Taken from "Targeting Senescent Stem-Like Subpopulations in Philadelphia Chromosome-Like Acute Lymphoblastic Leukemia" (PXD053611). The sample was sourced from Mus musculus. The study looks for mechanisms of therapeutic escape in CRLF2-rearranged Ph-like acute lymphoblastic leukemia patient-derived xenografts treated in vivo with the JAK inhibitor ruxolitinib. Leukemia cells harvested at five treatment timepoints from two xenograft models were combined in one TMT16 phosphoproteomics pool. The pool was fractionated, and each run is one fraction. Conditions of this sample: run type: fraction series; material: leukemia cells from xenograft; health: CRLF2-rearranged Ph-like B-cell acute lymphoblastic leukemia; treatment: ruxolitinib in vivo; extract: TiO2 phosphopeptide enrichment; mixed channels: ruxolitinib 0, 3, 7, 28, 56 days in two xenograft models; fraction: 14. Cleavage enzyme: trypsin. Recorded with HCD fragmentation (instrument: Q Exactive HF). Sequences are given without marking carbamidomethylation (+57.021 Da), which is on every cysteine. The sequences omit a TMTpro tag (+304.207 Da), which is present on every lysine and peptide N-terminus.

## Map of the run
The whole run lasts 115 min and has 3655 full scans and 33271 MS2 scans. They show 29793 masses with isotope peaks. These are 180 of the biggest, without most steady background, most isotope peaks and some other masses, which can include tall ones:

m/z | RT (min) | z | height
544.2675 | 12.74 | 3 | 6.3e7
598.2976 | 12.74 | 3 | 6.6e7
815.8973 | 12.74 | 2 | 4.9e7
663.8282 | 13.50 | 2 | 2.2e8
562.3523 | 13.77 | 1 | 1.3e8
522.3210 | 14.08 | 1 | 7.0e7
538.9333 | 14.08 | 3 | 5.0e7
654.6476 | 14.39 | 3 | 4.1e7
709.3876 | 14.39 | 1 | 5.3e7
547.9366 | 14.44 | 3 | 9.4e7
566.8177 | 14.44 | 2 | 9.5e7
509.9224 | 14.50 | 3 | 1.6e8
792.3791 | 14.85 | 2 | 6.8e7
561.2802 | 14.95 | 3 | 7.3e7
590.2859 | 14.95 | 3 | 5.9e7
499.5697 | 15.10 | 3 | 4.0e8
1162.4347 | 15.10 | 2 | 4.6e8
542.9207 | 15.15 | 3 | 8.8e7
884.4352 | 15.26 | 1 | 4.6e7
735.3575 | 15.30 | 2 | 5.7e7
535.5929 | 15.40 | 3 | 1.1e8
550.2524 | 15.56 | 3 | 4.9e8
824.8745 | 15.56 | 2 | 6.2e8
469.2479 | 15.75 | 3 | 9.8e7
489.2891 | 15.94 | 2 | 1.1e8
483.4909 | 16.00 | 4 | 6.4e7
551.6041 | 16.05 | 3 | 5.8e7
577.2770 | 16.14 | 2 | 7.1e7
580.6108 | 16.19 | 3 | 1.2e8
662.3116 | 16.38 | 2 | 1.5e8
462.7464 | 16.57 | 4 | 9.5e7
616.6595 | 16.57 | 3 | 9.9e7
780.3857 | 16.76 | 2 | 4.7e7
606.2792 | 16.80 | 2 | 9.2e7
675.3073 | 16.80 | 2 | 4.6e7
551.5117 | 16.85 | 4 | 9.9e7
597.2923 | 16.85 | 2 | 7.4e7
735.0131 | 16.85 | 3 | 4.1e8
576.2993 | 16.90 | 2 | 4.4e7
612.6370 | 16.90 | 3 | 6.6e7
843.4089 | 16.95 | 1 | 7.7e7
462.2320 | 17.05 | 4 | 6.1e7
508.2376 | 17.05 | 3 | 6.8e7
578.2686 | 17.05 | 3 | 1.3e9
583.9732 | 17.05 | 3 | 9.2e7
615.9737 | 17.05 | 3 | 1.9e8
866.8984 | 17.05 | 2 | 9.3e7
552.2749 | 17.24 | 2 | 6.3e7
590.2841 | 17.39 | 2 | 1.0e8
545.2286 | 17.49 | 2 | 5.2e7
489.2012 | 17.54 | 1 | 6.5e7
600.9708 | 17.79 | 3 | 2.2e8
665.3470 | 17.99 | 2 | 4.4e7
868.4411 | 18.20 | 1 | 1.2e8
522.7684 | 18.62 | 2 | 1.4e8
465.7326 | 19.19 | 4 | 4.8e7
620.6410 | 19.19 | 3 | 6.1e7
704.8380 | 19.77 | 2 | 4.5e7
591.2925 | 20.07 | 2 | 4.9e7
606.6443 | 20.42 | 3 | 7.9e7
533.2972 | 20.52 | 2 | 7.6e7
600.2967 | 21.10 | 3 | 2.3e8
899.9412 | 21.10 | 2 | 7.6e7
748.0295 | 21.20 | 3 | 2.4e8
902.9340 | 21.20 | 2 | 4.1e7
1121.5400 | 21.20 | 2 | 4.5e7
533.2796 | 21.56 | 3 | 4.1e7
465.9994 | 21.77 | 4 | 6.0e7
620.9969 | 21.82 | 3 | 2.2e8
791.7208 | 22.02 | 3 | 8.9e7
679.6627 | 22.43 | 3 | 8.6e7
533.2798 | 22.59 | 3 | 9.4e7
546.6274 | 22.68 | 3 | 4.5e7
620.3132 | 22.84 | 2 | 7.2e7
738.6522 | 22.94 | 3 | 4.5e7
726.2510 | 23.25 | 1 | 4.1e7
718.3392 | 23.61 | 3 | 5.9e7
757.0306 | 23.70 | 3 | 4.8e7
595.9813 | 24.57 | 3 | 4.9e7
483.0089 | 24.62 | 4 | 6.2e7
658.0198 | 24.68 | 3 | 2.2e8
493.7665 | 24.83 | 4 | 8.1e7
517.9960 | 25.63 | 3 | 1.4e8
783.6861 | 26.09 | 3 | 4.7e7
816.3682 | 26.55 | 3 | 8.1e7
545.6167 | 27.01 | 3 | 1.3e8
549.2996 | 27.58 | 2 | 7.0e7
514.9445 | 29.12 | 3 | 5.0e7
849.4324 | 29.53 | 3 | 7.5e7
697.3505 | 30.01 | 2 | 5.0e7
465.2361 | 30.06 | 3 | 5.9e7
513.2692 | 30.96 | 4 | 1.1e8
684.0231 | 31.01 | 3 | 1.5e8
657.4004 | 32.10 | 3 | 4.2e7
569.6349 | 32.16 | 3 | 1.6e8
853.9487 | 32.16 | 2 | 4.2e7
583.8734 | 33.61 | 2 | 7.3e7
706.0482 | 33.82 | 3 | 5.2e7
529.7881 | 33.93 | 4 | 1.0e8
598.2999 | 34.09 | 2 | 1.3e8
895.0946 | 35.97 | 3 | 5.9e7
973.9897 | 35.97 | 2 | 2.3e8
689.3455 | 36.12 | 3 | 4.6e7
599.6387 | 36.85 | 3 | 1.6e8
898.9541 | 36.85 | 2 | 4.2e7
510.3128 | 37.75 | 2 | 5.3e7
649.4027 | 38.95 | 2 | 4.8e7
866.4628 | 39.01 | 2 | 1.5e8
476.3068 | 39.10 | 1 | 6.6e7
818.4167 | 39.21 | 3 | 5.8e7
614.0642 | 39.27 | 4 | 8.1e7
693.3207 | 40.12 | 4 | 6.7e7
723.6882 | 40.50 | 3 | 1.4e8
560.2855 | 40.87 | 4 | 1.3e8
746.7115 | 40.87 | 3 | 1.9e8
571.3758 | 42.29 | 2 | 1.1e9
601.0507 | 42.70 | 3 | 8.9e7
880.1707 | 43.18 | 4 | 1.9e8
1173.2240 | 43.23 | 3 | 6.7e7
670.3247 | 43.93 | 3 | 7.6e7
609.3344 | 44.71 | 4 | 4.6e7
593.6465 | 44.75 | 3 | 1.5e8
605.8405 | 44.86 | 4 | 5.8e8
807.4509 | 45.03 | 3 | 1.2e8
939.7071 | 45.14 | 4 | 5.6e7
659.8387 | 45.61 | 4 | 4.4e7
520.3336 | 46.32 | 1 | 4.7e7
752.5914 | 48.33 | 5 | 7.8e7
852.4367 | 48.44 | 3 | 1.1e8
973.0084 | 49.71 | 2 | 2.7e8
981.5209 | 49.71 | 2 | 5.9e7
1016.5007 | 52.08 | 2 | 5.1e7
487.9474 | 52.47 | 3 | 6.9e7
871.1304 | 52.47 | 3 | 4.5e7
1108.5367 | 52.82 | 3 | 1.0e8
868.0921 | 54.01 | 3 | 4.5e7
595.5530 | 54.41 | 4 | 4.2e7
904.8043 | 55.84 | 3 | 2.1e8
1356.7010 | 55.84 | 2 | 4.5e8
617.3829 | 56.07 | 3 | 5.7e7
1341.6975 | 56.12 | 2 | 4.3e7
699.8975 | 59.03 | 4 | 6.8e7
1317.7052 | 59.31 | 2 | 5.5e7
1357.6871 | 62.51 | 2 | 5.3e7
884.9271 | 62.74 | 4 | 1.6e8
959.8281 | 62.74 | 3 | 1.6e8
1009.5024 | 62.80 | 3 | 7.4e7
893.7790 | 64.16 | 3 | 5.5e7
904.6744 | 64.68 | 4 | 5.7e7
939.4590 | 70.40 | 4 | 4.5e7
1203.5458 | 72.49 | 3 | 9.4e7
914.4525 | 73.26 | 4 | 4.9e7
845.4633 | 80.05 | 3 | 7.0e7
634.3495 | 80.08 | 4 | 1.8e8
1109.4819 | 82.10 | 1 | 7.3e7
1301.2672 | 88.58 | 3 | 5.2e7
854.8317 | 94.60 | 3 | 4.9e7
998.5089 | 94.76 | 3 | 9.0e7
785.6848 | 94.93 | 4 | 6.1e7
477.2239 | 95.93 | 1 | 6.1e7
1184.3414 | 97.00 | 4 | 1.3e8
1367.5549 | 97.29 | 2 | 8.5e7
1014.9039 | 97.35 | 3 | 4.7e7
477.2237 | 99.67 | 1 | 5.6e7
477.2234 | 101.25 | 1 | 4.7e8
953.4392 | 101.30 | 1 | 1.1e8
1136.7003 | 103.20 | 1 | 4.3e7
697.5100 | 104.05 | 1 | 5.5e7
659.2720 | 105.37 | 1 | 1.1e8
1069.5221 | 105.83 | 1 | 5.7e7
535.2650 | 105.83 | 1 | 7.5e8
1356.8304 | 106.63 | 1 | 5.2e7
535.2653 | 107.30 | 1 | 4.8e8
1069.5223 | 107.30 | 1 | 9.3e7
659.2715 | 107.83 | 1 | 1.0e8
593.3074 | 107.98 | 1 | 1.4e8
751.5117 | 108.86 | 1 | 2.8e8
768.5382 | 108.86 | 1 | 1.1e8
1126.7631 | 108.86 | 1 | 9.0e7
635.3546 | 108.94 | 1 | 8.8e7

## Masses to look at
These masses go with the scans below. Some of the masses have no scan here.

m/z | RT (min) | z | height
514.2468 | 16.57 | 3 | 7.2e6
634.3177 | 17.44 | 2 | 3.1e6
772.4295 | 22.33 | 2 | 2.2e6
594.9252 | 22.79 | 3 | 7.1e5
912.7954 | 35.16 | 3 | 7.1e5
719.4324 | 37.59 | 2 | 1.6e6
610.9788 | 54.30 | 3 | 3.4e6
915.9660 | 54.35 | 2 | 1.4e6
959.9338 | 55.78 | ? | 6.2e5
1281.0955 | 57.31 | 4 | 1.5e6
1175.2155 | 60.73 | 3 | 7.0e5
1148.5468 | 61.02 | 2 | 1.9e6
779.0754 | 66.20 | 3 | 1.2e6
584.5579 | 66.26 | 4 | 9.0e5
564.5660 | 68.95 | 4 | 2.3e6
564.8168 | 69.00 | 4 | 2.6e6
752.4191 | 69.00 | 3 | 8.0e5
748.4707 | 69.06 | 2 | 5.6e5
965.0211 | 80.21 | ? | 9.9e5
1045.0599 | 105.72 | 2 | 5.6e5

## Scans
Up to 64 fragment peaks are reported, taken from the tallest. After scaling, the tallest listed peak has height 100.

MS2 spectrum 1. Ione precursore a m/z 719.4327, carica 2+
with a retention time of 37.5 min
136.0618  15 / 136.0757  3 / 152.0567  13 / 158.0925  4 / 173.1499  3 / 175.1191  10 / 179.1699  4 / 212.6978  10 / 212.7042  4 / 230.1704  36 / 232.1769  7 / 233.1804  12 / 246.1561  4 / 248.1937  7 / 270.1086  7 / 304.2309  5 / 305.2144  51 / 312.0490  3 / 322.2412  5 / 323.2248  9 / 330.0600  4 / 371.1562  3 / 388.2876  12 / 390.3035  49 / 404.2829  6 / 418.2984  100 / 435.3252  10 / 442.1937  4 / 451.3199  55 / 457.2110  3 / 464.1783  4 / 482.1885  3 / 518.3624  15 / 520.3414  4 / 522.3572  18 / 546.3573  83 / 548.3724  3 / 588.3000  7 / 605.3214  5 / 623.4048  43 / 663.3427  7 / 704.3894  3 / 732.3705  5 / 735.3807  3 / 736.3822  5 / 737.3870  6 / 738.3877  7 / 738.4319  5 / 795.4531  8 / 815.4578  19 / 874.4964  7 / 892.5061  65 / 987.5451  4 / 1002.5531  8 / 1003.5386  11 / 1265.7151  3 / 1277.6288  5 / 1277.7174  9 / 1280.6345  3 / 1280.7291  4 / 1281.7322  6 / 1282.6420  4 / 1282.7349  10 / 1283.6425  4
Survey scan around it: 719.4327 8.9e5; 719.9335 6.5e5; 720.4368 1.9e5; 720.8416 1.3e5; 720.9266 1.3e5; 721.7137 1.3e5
What each peak is: internal PGD (270.1086) | whole tag (305.2144) | internal PGDT (371.1562) | a1+ (390.3035) | b1+ (418.2984) | internal PGDTA (442.1937) | y1+ (451.3199) | a2+ (518.3624) | y2+ (522.3572) | b2+ (546.3573) | y3+ (623.4048) | y4+ (738.4319) | y5+ (795.4531) | b5+ (815.4578) | y6-H2O+ (874.4964) | y6+ (892.5061) | b7+ (987.5451) | y7-H2O+ (1002.5531) | y7-NH3+ (1003.5386)
Putative peptide: LQPGDTAK, probability 99%

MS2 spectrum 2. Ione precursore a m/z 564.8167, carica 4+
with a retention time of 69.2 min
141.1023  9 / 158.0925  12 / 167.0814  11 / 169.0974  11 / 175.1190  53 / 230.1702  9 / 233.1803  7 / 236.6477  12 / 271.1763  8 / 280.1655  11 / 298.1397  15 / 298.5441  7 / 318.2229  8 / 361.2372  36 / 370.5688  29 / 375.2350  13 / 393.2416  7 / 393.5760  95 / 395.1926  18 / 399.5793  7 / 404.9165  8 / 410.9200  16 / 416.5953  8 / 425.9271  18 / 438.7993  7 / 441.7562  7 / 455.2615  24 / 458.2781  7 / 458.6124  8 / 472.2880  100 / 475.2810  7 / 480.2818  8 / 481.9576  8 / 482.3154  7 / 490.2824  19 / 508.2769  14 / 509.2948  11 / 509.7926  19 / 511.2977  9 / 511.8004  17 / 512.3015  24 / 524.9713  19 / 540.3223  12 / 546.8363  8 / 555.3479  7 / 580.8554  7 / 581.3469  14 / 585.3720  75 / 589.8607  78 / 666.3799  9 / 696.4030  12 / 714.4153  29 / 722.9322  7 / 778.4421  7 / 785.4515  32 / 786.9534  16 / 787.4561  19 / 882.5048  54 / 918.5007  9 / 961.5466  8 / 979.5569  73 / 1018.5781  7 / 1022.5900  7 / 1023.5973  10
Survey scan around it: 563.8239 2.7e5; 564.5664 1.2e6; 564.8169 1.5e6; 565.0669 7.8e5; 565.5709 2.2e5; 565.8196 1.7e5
What each peak is: internal PA-CO (141.1023) | y1-NH3+ (158.0925) | internal PA (169.0974) | y1+ (175.1190) | y4++ (236.6477) | y2-NH3+ (271.1763) | internal PAE (298.1397) | b2+++ (298.5441) | b4+++ (370.5688) | y3+ (375.2350) | internal PPAE (395.1926) | b2-NH3++ (438.7993) | y8++ (441.7562) | y4-NH3+ (455.2615) | y4+ (472.2880) | b3-NH3++ (482.3154) | y9++ (490.2824) | internal PPAEL (508.2769) | b4-NH3++ (546.8363) | b4++ (555.3479) | y5+ (585.3720) | b5-H3PO4++ (589.8607) | y6-H2O+ (696.4030) | y6+ (714.4153) | y7+ (785.4515) | b9-H3PO4++ (786.9534) | b9-H3PO4++ isotope (787.4561) | y8+ (882.5048) | y9-H2O+ (961.5466) | y9+ (979.5569)
Putative peptide: KRSES(ph)PPAELPSLR via the M+1 peak, probability 98%

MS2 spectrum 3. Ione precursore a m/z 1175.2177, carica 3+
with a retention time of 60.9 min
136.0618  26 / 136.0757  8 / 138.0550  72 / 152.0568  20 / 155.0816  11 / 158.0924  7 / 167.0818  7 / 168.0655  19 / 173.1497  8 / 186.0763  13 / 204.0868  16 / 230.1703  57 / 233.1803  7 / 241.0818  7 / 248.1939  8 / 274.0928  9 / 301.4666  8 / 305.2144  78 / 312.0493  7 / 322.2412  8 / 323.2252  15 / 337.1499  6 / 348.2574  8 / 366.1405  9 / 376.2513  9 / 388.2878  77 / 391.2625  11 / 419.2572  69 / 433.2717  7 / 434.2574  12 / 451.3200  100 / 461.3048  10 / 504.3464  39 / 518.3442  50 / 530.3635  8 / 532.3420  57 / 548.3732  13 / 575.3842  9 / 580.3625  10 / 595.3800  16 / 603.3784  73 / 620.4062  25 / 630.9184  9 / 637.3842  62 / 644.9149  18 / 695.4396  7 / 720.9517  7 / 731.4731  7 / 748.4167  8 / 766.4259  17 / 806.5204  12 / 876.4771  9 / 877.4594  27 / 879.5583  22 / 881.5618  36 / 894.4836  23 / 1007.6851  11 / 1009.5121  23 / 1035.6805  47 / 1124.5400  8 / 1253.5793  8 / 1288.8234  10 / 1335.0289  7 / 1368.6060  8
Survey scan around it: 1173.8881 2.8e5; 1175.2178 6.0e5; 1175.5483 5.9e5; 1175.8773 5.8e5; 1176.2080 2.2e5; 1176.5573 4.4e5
What each peak is: internal PG (155.0816) | whole tag (305.2144) | a1+ (391.2625) | b1+ (419.2572) | y1+ (451.3200) | a2+ (504.3464) | b4++ (518.3442) | internal KP (530.3635) | b2+ (532.3420) | a3+ (575.3842) | y2+ (580.3625) | b6++ (595.3800) | b3+ (603.3784) | y3+ (637.3842) | b7++ (644.9149) | b8++ (695.4396) | y4-H2O+ (748.4167) | y4+ (766.4259) | y5-H2O+ (876.4771) | y5-NH3+ (877.4594) | y5+ (894.4836) | a4+ (1007.6851) | y6+ (1009.5121) | b4+ (1035.6805) | y7+ (1124.5400) | y8+ (1253.5793) | b7+ (1288.8234) | y9+ (1368.6060)
Putative peptide: NLAKPGVTS(ph)TS(ph)DSEDEDDQEGEK, probability 20%; else NLAKPGVTS(ph)TSDS(ph)EDEDDQEGEK, probability 20%; else NLAKPGVTSTS(ph)DS(ph)EDEDDQEGEK, probability 15%; else NLAKPGVTS(ph)T(ph)SDSEDEDDQEGEK, probability 15%; else another sequence or form, probability 30%

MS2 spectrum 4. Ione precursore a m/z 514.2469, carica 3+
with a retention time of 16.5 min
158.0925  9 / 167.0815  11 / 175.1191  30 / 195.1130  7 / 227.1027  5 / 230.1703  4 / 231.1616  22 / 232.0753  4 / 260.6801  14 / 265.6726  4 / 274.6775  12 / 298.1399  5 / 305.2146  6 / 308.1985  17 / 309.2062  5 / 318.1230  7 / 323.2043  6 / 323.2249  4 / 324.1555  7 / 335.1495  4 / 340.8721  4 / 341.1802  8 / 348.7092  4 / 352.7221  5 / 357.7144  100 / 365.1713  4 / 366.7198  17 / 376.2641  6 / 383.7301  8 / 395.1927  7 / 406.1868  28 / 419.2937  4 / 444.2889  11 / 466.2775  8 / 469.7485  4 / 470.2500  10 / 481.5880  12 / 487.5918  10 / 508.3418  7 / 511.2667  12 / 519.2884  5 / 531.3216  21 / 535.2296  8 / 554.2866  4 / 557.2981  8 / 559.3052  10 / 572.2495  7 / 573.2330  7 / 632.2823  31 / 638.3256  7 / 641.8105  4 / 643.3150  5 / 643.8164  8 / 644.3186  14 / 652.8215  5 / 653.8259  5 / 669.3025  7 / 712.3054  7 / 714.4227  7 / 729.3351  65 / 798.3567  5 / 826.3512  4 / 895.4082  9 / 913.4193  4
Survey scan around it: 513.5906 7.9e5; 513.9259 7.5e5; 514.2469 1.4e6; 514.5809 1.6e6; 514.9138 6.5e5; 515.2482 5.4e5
What each peak is: y1-NH3+ (158.0925) | y1+ (175.1191) | internal PP (195.1130) | internal PE (227.1027) | b1++ (231.1616) | internal AC (232.0753) | b2-H2O++ (265.6726) | b2++ (274.6775) | internal PEA (298.1399) | whole tag (305.2146) | y2-NH3+ (318.1230) | b3++ (323.2043) | internal PPE (324.1555) | y2+ (335.1495) | b4-H3PO4++ (357.7144) | y6++ (365.1713) | internal PPEA (395.1927) | y3+ (406.1868) | precursor-H3PO4+++ (481.5880) | b7-H3PO4++ (519.2884) | b2-NH3+ (531.3216) | y4+ (535.2296) | y5+ (632.2823) | y6-NH3+ (712.3054) | b4-H3PO4+ (714.4227) | y6+ (729.3351) | y7-H3PO4+ (798.3567) | y8-H3PO4+ (895.4082)
Putative peptide: RSPS(ph)PPEACR, probability 98%

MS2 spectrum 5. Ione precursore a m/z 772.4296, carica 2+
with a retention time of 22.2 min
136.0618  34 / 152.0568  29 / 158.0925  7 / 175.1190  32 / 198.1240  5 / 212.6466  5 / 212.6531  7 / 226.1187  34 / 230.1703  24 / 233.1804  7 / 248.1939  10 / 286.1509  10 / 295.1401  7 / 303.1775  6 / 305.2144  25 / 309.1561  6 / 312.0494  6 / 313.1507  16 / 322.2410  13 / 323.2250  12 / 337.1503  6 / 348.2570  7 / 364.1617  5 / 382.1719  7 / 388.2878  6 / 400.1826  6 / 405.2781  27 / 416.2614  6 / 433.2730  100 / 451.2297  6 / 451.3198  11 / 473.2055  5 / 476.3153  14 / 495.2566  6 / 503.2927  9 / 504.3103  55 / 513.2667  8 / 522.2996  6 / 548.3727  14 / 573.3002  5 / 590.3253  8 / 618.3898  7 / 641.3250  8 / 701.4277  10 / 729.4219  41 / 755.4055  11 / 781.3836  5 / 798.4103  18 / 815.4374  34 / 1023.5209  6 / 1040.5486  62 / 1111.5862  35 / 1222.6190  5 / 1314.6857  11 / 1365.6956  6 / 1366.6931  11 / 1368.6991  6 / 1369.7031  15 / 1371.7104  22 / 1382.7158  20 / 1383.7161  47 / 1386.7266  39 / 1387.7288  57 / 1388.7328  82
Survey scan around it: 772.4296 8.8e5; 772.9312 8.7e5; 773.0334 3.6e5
What each peak is: y1-NH3+ (158.0925) | y1+ (175.1190) | internal PQ-CO (198.1240) | internal PQ (226.1187) | y2-NH3+ (286.1509) | internal PQS-H2O (295.1401) | y2+ (303.1775) | whole tag (305.2144) | internal PQS (313.1507) | internal PQSS (400.1826) | a1+ (405.2781) | y3+ (416.2614) | b1+ (433.2730) | internal PQPQ (451.2297) | a2+ (476.3153) | y4+ (503.2927) | b2+ (504.3103) | internal PQSSL (513.2667) | y5-NH3+ (573.3002) | y5+ (590.3253) | internal PQSSLQ (641.3250) | a4+ (701.4277) | b4+ (729.4219) | y7-NH3+ (798.4103) | y7+ (815.4374) | y9-NH3+ (1023.5209) | y9+ (1040.5486) | y10+ (1111.5862)
Putative peptide: QAPQPQSSLQR, probability 99%

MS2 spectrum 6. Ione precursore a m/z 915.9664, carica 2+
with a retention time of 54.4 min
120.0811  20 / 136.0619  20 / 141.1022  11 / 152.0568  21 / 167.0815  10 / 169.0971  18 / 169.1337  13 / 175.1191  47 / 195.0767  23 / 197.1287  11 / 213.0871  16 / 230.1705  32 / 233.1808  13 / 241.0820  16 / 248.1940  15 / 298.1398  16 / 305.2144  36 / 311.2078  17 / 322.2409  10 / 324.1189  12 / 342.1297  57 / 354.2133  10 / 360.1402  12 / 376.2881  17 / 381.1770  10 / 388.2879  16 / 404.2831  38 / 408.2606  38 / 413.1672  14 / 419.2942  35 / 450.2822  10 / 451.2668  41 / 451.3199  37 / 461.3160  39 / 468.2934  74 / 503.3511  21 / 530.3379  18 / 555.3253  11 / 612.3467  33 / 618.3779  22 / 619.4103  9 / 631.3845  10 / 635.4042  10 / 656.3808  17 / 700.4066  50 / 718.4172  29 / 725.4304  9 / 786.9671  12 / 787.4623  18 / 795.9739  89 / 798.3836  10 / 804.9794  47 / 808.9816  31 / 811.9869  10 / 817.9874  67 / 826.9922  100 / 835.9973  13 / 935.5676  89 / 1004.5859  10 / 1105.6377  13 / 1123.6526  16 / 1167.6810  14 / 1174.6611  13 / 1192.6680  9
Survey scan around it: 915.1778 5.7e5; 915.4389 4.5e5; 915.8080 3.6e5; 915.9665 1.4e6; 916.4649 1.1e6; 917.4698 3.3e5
What each peak is: y1+ (175.1191) | whole tag (305.2144) | y3-NH3+ (354.2133) | y4-H2O+ (450.2822) | y4-NH3+ (451.2668) | b1+ (461.3160) | y4+ (468.2934) | b2-H3PO4+ (530.3379) | y5+ (555.3253) | y6+ (612.3467) | b3-H3PO4+ (631.3845) | y7+ (725.4304) | b4-H3PO4+ (798.3836) | y9+ (935.5676) | y10-H3PO4+ (1004.5859) | y11-H3PO4+ (1105.6377)
Putative peptide: RS(ph)TS(ph)PIIGSPPVR, probability 90%; else RST(ph)S(ph)PIIGSPPVR, probability 10%

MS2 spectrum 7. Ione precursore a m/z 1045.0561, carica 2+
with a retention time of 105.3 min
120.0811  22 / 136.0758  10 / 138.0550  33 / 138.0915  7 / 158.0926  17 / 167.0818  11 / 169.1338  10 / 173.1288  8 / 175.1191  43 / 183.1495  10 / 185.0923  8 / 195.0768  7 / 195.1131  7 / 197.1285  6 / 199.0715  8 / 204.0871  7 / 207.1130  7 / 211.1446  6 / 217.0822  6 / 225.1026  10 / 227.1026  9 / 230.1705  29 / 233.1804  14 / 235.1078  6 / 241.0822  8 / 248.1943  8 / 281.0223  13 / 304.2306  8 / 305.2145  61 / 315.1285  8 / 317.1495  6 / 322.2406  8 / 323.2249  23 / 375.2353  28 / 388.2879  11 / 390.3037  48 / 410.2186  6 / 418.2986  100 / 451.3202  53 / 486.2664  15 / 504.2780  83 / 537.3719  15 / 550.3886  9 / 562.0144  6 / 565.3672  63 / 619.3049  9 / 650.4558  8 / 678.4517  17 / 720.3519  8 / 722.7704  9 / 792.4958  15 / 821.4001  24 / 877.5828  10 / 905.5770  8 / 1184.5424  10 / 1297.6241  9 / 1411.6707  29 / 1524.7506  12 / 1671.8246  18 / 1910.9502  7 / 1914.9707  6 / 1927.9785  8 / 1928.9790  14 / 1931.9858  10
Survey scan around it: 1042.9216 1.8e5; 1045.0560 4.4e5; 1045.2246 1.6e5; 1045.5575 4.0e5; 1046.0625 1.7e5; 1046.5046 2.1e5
What each peak is: immonium F (120.0811) | y1-NH3+ (158.0926) | y1+ (175.1191) | internal TD-H2O (199.0715) | internal SF-CO (207.1130) | internal TD (217.0822) | internal SF (235.1078) | whole tag (305.2145) | y3+ (375.2353) | a1+ (390.3037) | b1+ (418.2986) | y4-H2O+ (486.2664) | y4+ (504.2780) | a2+ (537.3719) | b2+ (565.3672) | y5+ (619.3049) | a3+ (650.4558) | b3+ (678.4517) | y6+ (720.3519) | b5+ (792.4958) | y7+ (821.4001) | a6+ (877.5828) | b6+ (905.5770) | y10+ (1184.5424) | y11+ (1297.6241) | y13+ (1411.6707) | y14+ (1524.7506) | y15+ (1671.8246)
Putative peptide: LFIGGLSFETTDESLR, probability 90%

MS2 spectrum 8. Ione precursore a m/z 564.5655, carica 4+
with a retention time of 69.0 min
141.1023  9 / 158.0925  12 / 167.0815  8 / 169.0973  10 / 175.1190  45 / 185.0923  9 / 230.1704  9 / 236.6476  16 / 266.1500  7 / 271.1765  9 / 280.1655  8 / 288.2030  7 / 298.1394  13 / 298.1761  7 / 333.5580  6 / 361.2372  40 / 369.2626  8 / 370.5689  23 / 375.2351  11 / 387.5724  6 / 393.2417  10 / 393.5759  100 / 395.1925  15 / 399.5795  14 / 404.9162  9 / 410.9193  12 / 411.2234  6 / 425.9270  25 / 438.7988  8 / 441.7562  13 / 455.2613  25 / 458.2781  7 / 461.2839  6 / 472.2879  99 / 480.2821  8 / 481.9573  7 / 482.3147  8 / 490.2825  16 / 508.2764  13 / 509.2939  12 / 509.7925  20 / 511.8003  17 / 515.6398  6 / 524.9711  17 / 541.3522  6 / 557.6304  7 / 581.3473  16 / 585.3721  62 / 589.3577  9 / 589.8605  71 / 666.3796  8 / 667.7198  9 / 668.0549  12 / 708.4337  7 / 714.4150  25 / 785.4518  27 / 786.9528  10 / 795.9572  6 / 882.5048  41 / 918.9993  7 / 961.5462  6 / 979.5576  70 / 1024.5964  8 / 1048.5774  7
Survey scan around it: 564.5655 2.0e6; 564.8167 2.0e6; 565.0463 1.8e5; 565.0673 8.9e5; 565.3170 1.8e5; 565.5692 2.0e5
What each peak is: internal PA-CO (141.1023) | y1-NH3+ (158.0925) | internal PS-H2O (167.0815) | internal PA (169.0973) | y1+ (175.1190) | internal PS (185.0923) | y4++ (236.6476) | internal PPA (266.1500) | y2-NH3+ (271.1765) | internal LPS-H2O (280.1655) | y2+ (288.2030) | internal PAE (298.1394) | internal LPS (298.1761) | b1++ (369.2626) | b4+++ (370.5689) | y3+ (375.2351) | internal PPAE (395.1925) | internal PAEL (411.2234) | b2-NH3++ (438.7988) | y8++ (441.7562) | y4-NH3+ (455.2613) | y4+ (472.2879) | b3-NH3++ (482.3147) | y9++ (490.2825) | internal PPAEL (508.2764) | b9+++ (557.6304) | y5+ (585.3721) | b5-H3PO4++ (589.8605) | y6+ (714.4150) | y7+ (785.4518) | b9-H3PO4++ (786.9528) | y8+ (882.5048) | y9-H2O+ (961.5462) | y9+ (979.5576) | y10-H3PO4+ (1048.5774)
Putative peptide: KRSES(ph)PPAELPSLR, probability 95%

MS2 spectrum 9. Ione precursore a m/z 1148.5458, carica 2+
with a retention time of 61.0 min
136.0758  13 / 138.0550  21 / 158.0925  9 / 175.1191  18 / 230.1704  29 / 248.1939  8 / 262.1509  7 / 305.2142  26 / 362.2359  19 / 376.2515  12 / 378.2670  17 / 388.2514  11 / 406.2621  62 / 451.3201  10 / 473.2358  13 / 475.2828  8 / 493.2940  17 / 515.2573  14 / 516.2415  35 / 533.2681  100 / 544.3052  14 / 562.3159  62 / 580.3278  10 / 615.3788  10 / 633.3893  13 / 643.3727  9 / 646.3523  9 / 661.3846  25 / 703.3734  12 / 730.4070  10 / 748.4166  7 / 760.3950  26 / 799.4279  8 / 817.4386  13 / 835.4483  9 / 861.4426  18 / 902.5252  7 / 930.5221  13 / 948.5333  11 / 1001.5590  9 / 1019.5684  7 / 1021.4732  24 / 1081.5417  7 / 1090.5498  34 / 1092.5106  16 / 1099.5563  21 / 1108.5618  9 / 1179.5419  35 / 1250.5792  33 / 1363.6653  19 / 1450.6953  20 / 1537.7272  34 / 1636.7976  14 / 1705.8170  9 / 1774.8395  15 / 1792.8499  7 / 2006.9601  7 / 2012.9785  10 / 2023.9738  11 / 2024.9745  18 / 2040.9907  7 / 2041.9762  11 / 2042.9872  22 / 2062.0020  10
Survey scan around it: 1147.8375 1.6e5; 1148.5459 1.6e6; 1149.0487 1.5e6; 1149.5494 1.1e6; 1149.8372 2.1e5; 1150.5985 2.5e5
What each peak is: y1-NH3+ (158.0925) | y1+ (175.1191) | y2+ (262.1509) | whole tag (305.2142) | a1+ (378.2670) | b1+ (406.2621) | b2-H2O+ (475.2828) | b2+ (493.2940) | y5-H2O+ (515.2573) | y5-NH3+ (516.2415) | y5+ (533.2681) | b3-H3PO4+ (562.3159) | y6+ (646.3523) | b4-H3PO4+ (661.3846) | y7+ (703.3734) | b5-H3PO4+ (748.4166) | y8+ (760.3950) | b6-H3PO4+ (835.4483) | y9+ (861.4426) | b7-H3PO4+ (948.5333) | b8-H3PO4+ (1019.5684) | y10+ (1021.4732) | y11+ (1092.5106) | precursor-H3PO4++ (1099.5563) | y12+ (1179.5419) | y13+ (1250.5792) | y14+ (1363.6653) | y15+ (1450.6953) | y16+ (1537.7272) | y17+ (1636.7976) | y18-H3PO4+ (1705.8170) | y19-H3PO4+ (1792.8499)
Putative peptide: TSS(ph)VSSLASACTGGIPSSSR, probability 80%; else TSSVS(ph)SLASACTGGIPSSSR, probability 15%

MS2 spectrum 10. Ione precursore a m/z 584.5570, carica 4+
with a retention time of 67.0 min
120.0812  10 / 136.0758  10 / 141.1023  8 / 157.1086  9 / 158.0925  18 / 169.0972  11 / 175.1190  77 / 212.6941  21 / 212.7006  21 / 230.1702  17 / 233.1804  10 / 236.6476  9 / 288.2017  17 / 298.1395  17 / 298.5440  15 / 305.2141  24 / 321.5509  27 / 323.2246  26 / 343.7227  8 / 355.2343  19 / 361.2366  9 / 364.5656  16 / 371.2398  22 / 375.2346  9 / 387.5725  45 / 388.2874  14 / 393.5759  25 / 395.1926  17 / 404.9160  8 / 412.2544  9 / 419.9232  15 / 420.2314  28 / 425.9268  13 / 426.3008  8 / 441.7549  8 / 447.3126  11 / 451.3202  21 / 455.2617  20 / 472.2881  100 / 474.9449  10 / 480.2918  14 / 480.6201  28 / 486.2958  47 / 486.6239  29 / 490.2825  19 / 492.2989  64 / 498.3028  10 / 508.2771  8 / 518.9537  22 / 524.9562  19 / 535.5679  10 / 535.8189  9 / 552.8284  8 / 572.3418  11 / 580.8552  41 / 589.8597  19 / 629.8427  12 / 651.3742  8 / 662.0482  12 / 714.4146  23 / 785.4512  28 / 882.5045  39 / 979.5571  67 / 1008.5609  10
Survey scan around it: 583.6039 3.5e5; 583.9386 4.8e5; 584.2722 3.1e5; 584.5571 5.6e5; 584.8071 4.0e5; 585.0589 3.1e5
Compared with scan 8, this peptide measures about 79.97 Da heavier. The peaks in common include that scan's y4+, y4++, y6+, y7+, y8+, y8++, y9+ and y9++.
What each peak is: y1-H2O+ (157.1086) | y1-NH3+ (158.0925) | y1+ (175.1190) | y4++ (236.6476) | y2+ (288.2017) | internal PAE (298.1395) | b2+++ (298.5440) | whole tag (305.2141) | y3+ (375.2346) | internal PPAE (395.1926) | y8++ (441.7549) | b2++ (447.3126) | y4-NH3+ (455.2617) | y4+ (472.2881) | y9++ (490.2825) | internal PPAEL (508.2771) | b5-H3PO4++ (629.8427) | y6+ (714.4146) | y7+ (785.4512) | y8+ (882.5045) | y9+ (979.5571)
Putative peptide: KRS(ph)ES(ph)PPAELPSLR, probability 99%

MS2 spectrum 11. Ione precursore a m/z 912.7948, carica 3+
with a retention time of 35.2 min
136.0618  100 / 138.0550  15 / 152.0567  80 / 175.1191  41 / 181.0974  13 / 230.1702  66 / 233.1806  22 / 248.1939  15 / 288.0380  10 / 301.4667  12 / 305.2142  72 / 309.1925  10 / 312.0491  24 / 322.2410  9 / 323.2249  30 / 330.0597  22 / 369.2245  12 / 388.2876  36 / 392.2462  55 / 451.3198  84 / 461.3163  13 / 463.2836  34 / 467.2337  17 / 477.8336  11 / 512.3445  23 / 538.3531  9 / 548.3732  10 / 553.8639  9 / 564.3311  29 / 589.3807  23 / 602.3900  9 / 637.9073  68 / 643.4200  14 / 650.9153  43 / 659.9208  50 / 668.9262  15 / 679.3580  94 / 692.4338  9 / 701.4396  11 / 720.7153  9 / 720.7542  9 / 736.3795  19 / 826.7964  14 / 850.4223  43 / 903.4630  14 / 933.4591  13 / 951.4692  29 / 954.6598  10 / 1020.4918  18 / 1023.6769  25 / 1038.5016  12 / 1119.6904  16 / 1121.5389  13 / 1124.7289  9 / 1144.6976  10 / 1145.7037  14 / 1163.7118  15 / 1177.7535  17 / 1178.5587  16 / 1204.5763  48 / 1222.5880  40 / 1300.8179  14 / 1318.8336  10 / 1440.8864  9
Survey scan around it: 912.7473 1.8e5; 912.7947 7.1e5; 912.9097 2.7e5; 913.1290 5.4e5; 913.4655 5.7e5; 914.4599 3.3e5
What each peak is: whole tag (305.2142) | b1+ (392.2462) | y1+ (451.3198) | b2+ (463.2836) | y3++ (477.8336) | y4-H3PO4++ (512.3445) | b3+ (564.3311) | y7-H3PO4++ (659.9208) | b4+ (679.3580) | b5+ (736.3795) | b6+ (850.4223) | b7-H2O+ (933.4591) | b7+ (951.4692) | y3+ (954.6598) | b8-H2O+ (1020.4918) | y4-H3PO4+ (1023.6769) | b8+ (1038.5016) | b9-H2O+ (1121.5389) | y5-H3PO4+ (1124.7289) | b10-H3PO4+ (1222.5880) | y7-H3PO4+ (1318.8336)
Putative peptide: SATDGNTSTT(ph)PPTS(ph)AKK, probability 80%; else SATDGNTST(ph)TPPTS(ph)AKK, probability 15%

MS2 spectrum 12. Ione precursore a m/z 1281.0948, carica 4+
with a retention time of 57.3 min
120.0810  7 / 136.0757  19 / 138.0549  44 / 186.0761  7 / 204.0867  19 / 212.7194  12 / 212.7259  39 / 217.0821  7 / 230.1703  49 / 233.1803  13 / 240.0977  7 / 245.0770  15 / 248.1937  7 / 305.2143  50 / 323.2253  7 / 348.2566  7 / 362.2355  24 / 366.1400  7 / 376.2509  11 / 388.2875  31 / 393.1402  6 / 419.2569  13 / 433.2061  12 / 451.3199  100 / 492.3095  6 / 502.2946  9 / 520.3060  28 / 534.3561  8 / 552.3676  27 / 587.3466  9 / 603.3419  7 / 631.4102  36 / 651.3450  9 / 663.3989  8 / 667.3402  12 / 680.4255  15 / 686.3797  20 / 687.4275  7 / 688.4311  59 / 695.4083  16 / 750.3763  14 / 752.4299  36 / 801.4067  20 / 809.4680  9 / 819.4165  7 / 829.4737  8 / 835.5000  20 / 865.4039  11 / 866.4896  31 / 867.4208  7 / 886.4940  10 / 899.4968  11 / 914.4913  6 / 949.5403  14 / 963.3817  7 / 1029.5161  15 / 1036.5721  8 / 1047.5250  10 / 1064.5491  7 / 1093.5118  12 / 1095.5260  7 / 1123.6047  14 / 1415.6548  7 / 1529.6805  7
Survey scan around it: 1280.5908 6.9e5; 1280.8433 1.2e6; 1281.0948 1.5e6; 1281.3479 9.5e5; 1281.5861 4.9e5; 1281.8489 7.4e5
What each peak is: whole tag (305.2143) | b1+ (362.2355) | b2+ (419.2569) | y1+ (451.3199) | a3+ (492.3095) | b3-H2O+ (502.2946) | b3+ (520.3060) | y2-H2O+ (534.3561) | y2+ (552.3676) | b4-CH4SO+ (603.3419) | y3-NH3+ (663.3989) | b4+ (667.3402) | y3+ (680.4255) | b5-H3PO4+ (750.3763) | y4+ (809.4680) | y10++ (829.4737) | b6-H3PO4+ (865.4039) | y5+ (866.4896) | y11++ (886.4940) | b6+ (963.3817) | b8-H3PO4+ (1093.5118)
Putative peptide: GGTM(ox)T(ph)DLDEQDDESM(ox)ETTGKDEDENSTGNKGEQTK, probability 90%

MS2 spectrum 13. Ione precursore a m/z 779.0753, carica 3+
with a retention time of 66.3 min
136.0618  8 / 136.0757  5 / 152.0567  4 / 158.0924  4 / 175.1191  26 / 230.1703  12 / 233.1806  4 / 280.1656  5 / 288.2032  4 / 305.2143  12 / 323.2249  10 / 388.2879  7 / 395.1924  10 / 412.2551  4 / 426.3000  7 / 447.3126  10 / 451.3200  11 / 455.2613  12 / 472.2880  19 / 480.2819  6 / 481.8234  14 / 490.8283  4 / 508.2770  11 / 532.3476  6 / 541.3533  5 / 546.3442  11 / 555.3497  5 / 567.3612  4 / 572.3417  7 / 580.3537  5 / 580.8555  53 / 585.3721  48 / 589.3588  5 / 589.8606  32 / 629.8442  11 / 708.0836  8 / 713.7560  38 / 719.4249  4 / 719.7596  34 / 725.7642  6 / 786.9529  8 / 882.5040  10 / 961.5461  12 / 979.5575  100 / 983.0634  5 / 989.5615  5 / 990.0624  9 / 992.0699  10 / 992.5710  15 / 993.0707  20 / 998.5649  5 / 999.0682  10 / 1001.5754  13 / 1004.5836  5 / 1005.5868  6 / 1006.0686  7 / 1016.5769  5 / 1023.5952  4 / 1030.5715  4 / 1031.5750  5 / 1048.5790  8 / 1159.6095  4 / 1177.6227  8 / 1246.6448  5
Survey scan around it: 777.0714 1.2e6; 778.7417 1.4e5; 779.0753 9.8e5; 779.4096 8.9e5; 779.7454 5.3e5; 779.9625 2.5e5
Same neutral mass as scan 10, in a different charge state. Recurring here: scan 10's b2++, y1+, y2+, y4+, y8+ and y9+.
What each peak is: y1-NH3+ (158.0924) | y1+ (175.1191) | y2+ (288.2032) | whole tag (305.2143) | internal PPAE (395.1924) | b2++ (447.3126) | y4-NH3+ (455.2613) | y4+ (472.2880) | b3-H3PO4++ (481.8234) | internal PPAEL (508.2770) | b4-H3PO4++ (546.3442) | y5-H2O+ (567.3612) | y5+ (585.3721) | b5-H3PO4++ (629.8442) | y8+ (882.5040) | y9-H2O+ (961.5461) | y9+ (979.5575) | y10-H3PO4+ (1048.5790) | y11-H3PO4+ (1177.6227)
Putative peptide: KRS(ph)ES(ph)PPAELPSLR, probability 99%

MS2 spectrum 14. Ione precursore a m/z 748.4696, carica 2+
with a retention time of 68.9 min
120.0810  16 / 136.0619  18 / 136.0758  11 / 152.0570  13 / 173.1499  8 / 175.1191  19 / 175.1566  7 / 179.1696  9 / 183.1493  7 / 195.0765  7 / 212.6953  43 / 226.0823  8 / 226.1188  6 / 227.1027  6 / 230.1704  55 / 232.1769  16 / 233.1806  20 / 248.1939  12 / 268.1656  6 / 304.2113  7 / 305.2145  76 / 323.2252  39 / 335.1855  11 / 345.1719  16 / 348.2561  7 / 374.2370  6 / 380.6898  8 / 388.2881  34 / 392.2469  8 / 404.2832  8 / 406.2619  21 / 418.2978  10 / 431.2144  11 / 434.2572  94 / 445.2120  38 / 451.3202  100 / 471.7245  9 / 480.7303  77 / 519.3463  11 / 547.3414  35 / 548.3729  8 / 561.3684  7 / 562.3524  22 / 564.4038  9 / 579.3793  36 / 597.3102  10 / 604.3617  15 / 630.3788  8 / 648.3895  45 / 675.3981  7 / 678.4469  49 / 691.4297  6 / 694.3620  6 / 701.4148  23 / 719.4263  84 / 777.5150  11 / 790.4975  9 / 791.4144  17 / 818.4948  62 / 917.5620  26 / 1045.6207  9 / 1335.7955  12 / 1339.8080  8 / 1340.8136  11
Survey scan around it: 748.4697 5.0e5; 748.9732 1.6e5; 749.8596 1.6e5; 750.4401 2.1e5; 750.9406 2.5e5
What each peak is: whole tag (305.2145) | a1+ (406.2619) | b1+ (434.2572) | y1+ (451.3202) | a2+ (519.3463) | b2+ (547.3414) | y2-H2O+ (561.3684) | y2-NH3+ (562.3524) | y2+ (579.3793) | b3-H2O+ (630.3788) | b3+ (648.3895) | y3+ (678.4469) | a4+ (691.4297) | b4-H2O+ (701.4148) | b4+ (719.4263) | y4+ (777.5150) | a5+ (790.4975) | b5+ (818.4948) | b6+ (917.5620) | b7+ (1045.6207)
Putative peptide: ELTAVVQK, probability 99%

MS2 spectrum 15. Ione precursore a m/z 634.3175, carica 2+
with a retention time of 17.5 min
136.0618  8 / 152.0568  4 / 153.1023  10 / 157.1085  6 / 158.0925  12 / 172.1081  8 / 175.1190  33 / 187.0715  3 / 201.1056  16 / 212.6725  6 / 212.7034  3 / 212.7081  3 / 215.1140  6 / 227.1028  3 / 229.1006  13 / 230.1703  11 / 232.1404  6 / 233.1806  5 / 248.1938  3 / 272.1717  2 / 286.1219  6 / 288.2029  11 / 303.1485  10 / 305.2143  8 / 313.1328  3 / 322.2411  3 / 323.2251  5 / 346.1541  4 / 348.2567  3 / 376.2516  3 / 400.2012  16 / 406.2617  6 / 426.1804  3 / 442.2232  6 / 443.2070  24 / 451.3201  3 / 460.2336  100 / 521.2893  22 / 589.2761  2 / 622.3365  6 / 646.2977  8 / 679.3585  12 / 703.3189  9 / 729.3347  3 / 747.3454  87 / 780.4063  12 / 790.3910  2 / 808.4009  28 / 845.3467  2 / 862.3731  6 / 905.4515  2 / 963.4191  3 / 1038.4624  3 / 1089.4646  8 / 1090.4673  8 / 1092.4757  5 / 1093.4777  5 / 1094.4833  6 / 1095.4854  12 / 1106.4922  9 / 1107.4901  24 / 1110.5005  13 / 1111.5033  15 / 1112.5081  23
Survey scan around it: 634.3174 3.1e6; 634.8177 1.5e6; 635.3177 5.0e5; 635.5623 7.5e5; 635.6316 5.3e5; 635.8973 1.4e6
What each peak is: y1-H2O+ (157.1085) | y1-NH3+ (158.0925) | y1+ (175.1190) | internal GE (187.0715) | internal PM-CO (201.1056) | y2-NH3+ (215.1140) | internal EP (227.1028) | internal PM (229.1006) | y2+ (232.1404) | internal PMG (286.1219) | whole tag (305.2143) | y3-NH3+ (346.1541) | b1+ (406.2617) | y4-H2O+ (442.2232) | y4-NH3+ (443.2070) | y4+ (460.2336) | b2+ (521.2893) | y5+ (589.2761) | b3+ (622.3365) | y6+ (646.2977) | b4+ (679.3585) | y7-H2O+ (729.3347) | y7+ (747.3454) | a5+ (780.4063) | b5-H2O+ (790.3910) | b5+ (808.4009) | y8-NH3+ (845.3467) | y8+ (862.3731) | b6+ (905.4515)
Putative peptide: TDTGEPMGR, probability 99%

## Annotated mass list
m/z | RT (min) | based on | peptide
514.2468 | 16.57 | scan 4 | RSPS(ph)PPEACR
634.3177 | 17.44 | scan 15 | TDTGEPMGR
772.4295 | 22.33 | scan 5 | QAPQPQSSLQR
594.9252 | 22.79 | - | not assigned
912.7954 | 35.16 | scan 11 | SATDGNTSTT(ph)PPTS(ph)AKK (site uncertain)
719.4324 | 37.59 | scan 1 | LQPGDTAK
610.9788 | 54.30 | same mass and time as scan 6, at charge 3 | RS(ph)TS(ph)PIIGSPPVR (site uncertain)
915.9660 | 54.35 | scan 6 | RS(ph)TS(ph)PIIGSPPVR (site uncertain)
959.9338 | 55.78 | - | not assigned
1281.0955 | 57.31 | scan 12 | GGTM(ox)T(ph)DLDEQDDESM(ox)ETTGKDEDENSTGNKGEQTK
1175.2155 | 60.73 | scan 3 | NLAKPGVTS(ph)TS(ph)DSEDEDDQEGEK (only a guess)
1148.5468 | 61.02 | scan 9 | TSS(ph)VSSLASACTGGIPSSSR (site uncertain)
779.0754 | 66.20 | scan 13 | KRS(ph)ES(ph)PPAELPSLR
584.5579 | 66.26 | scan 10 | KRS(ph)ES(ph)PPAELPSLR
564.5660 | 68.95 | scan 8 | KRSES(ph)PPAELPSLR
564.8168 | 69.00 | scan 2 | KRSES(ph)PPAELPSLR via the M+1 peak
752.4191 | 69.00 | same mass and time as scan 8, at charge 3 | KRSES(ph)PPAELPSLR
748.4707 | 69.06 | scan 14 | ELTAVVQK
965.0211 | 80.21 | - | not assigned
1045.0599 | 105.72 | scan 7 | LFIGGLSFETTDESLR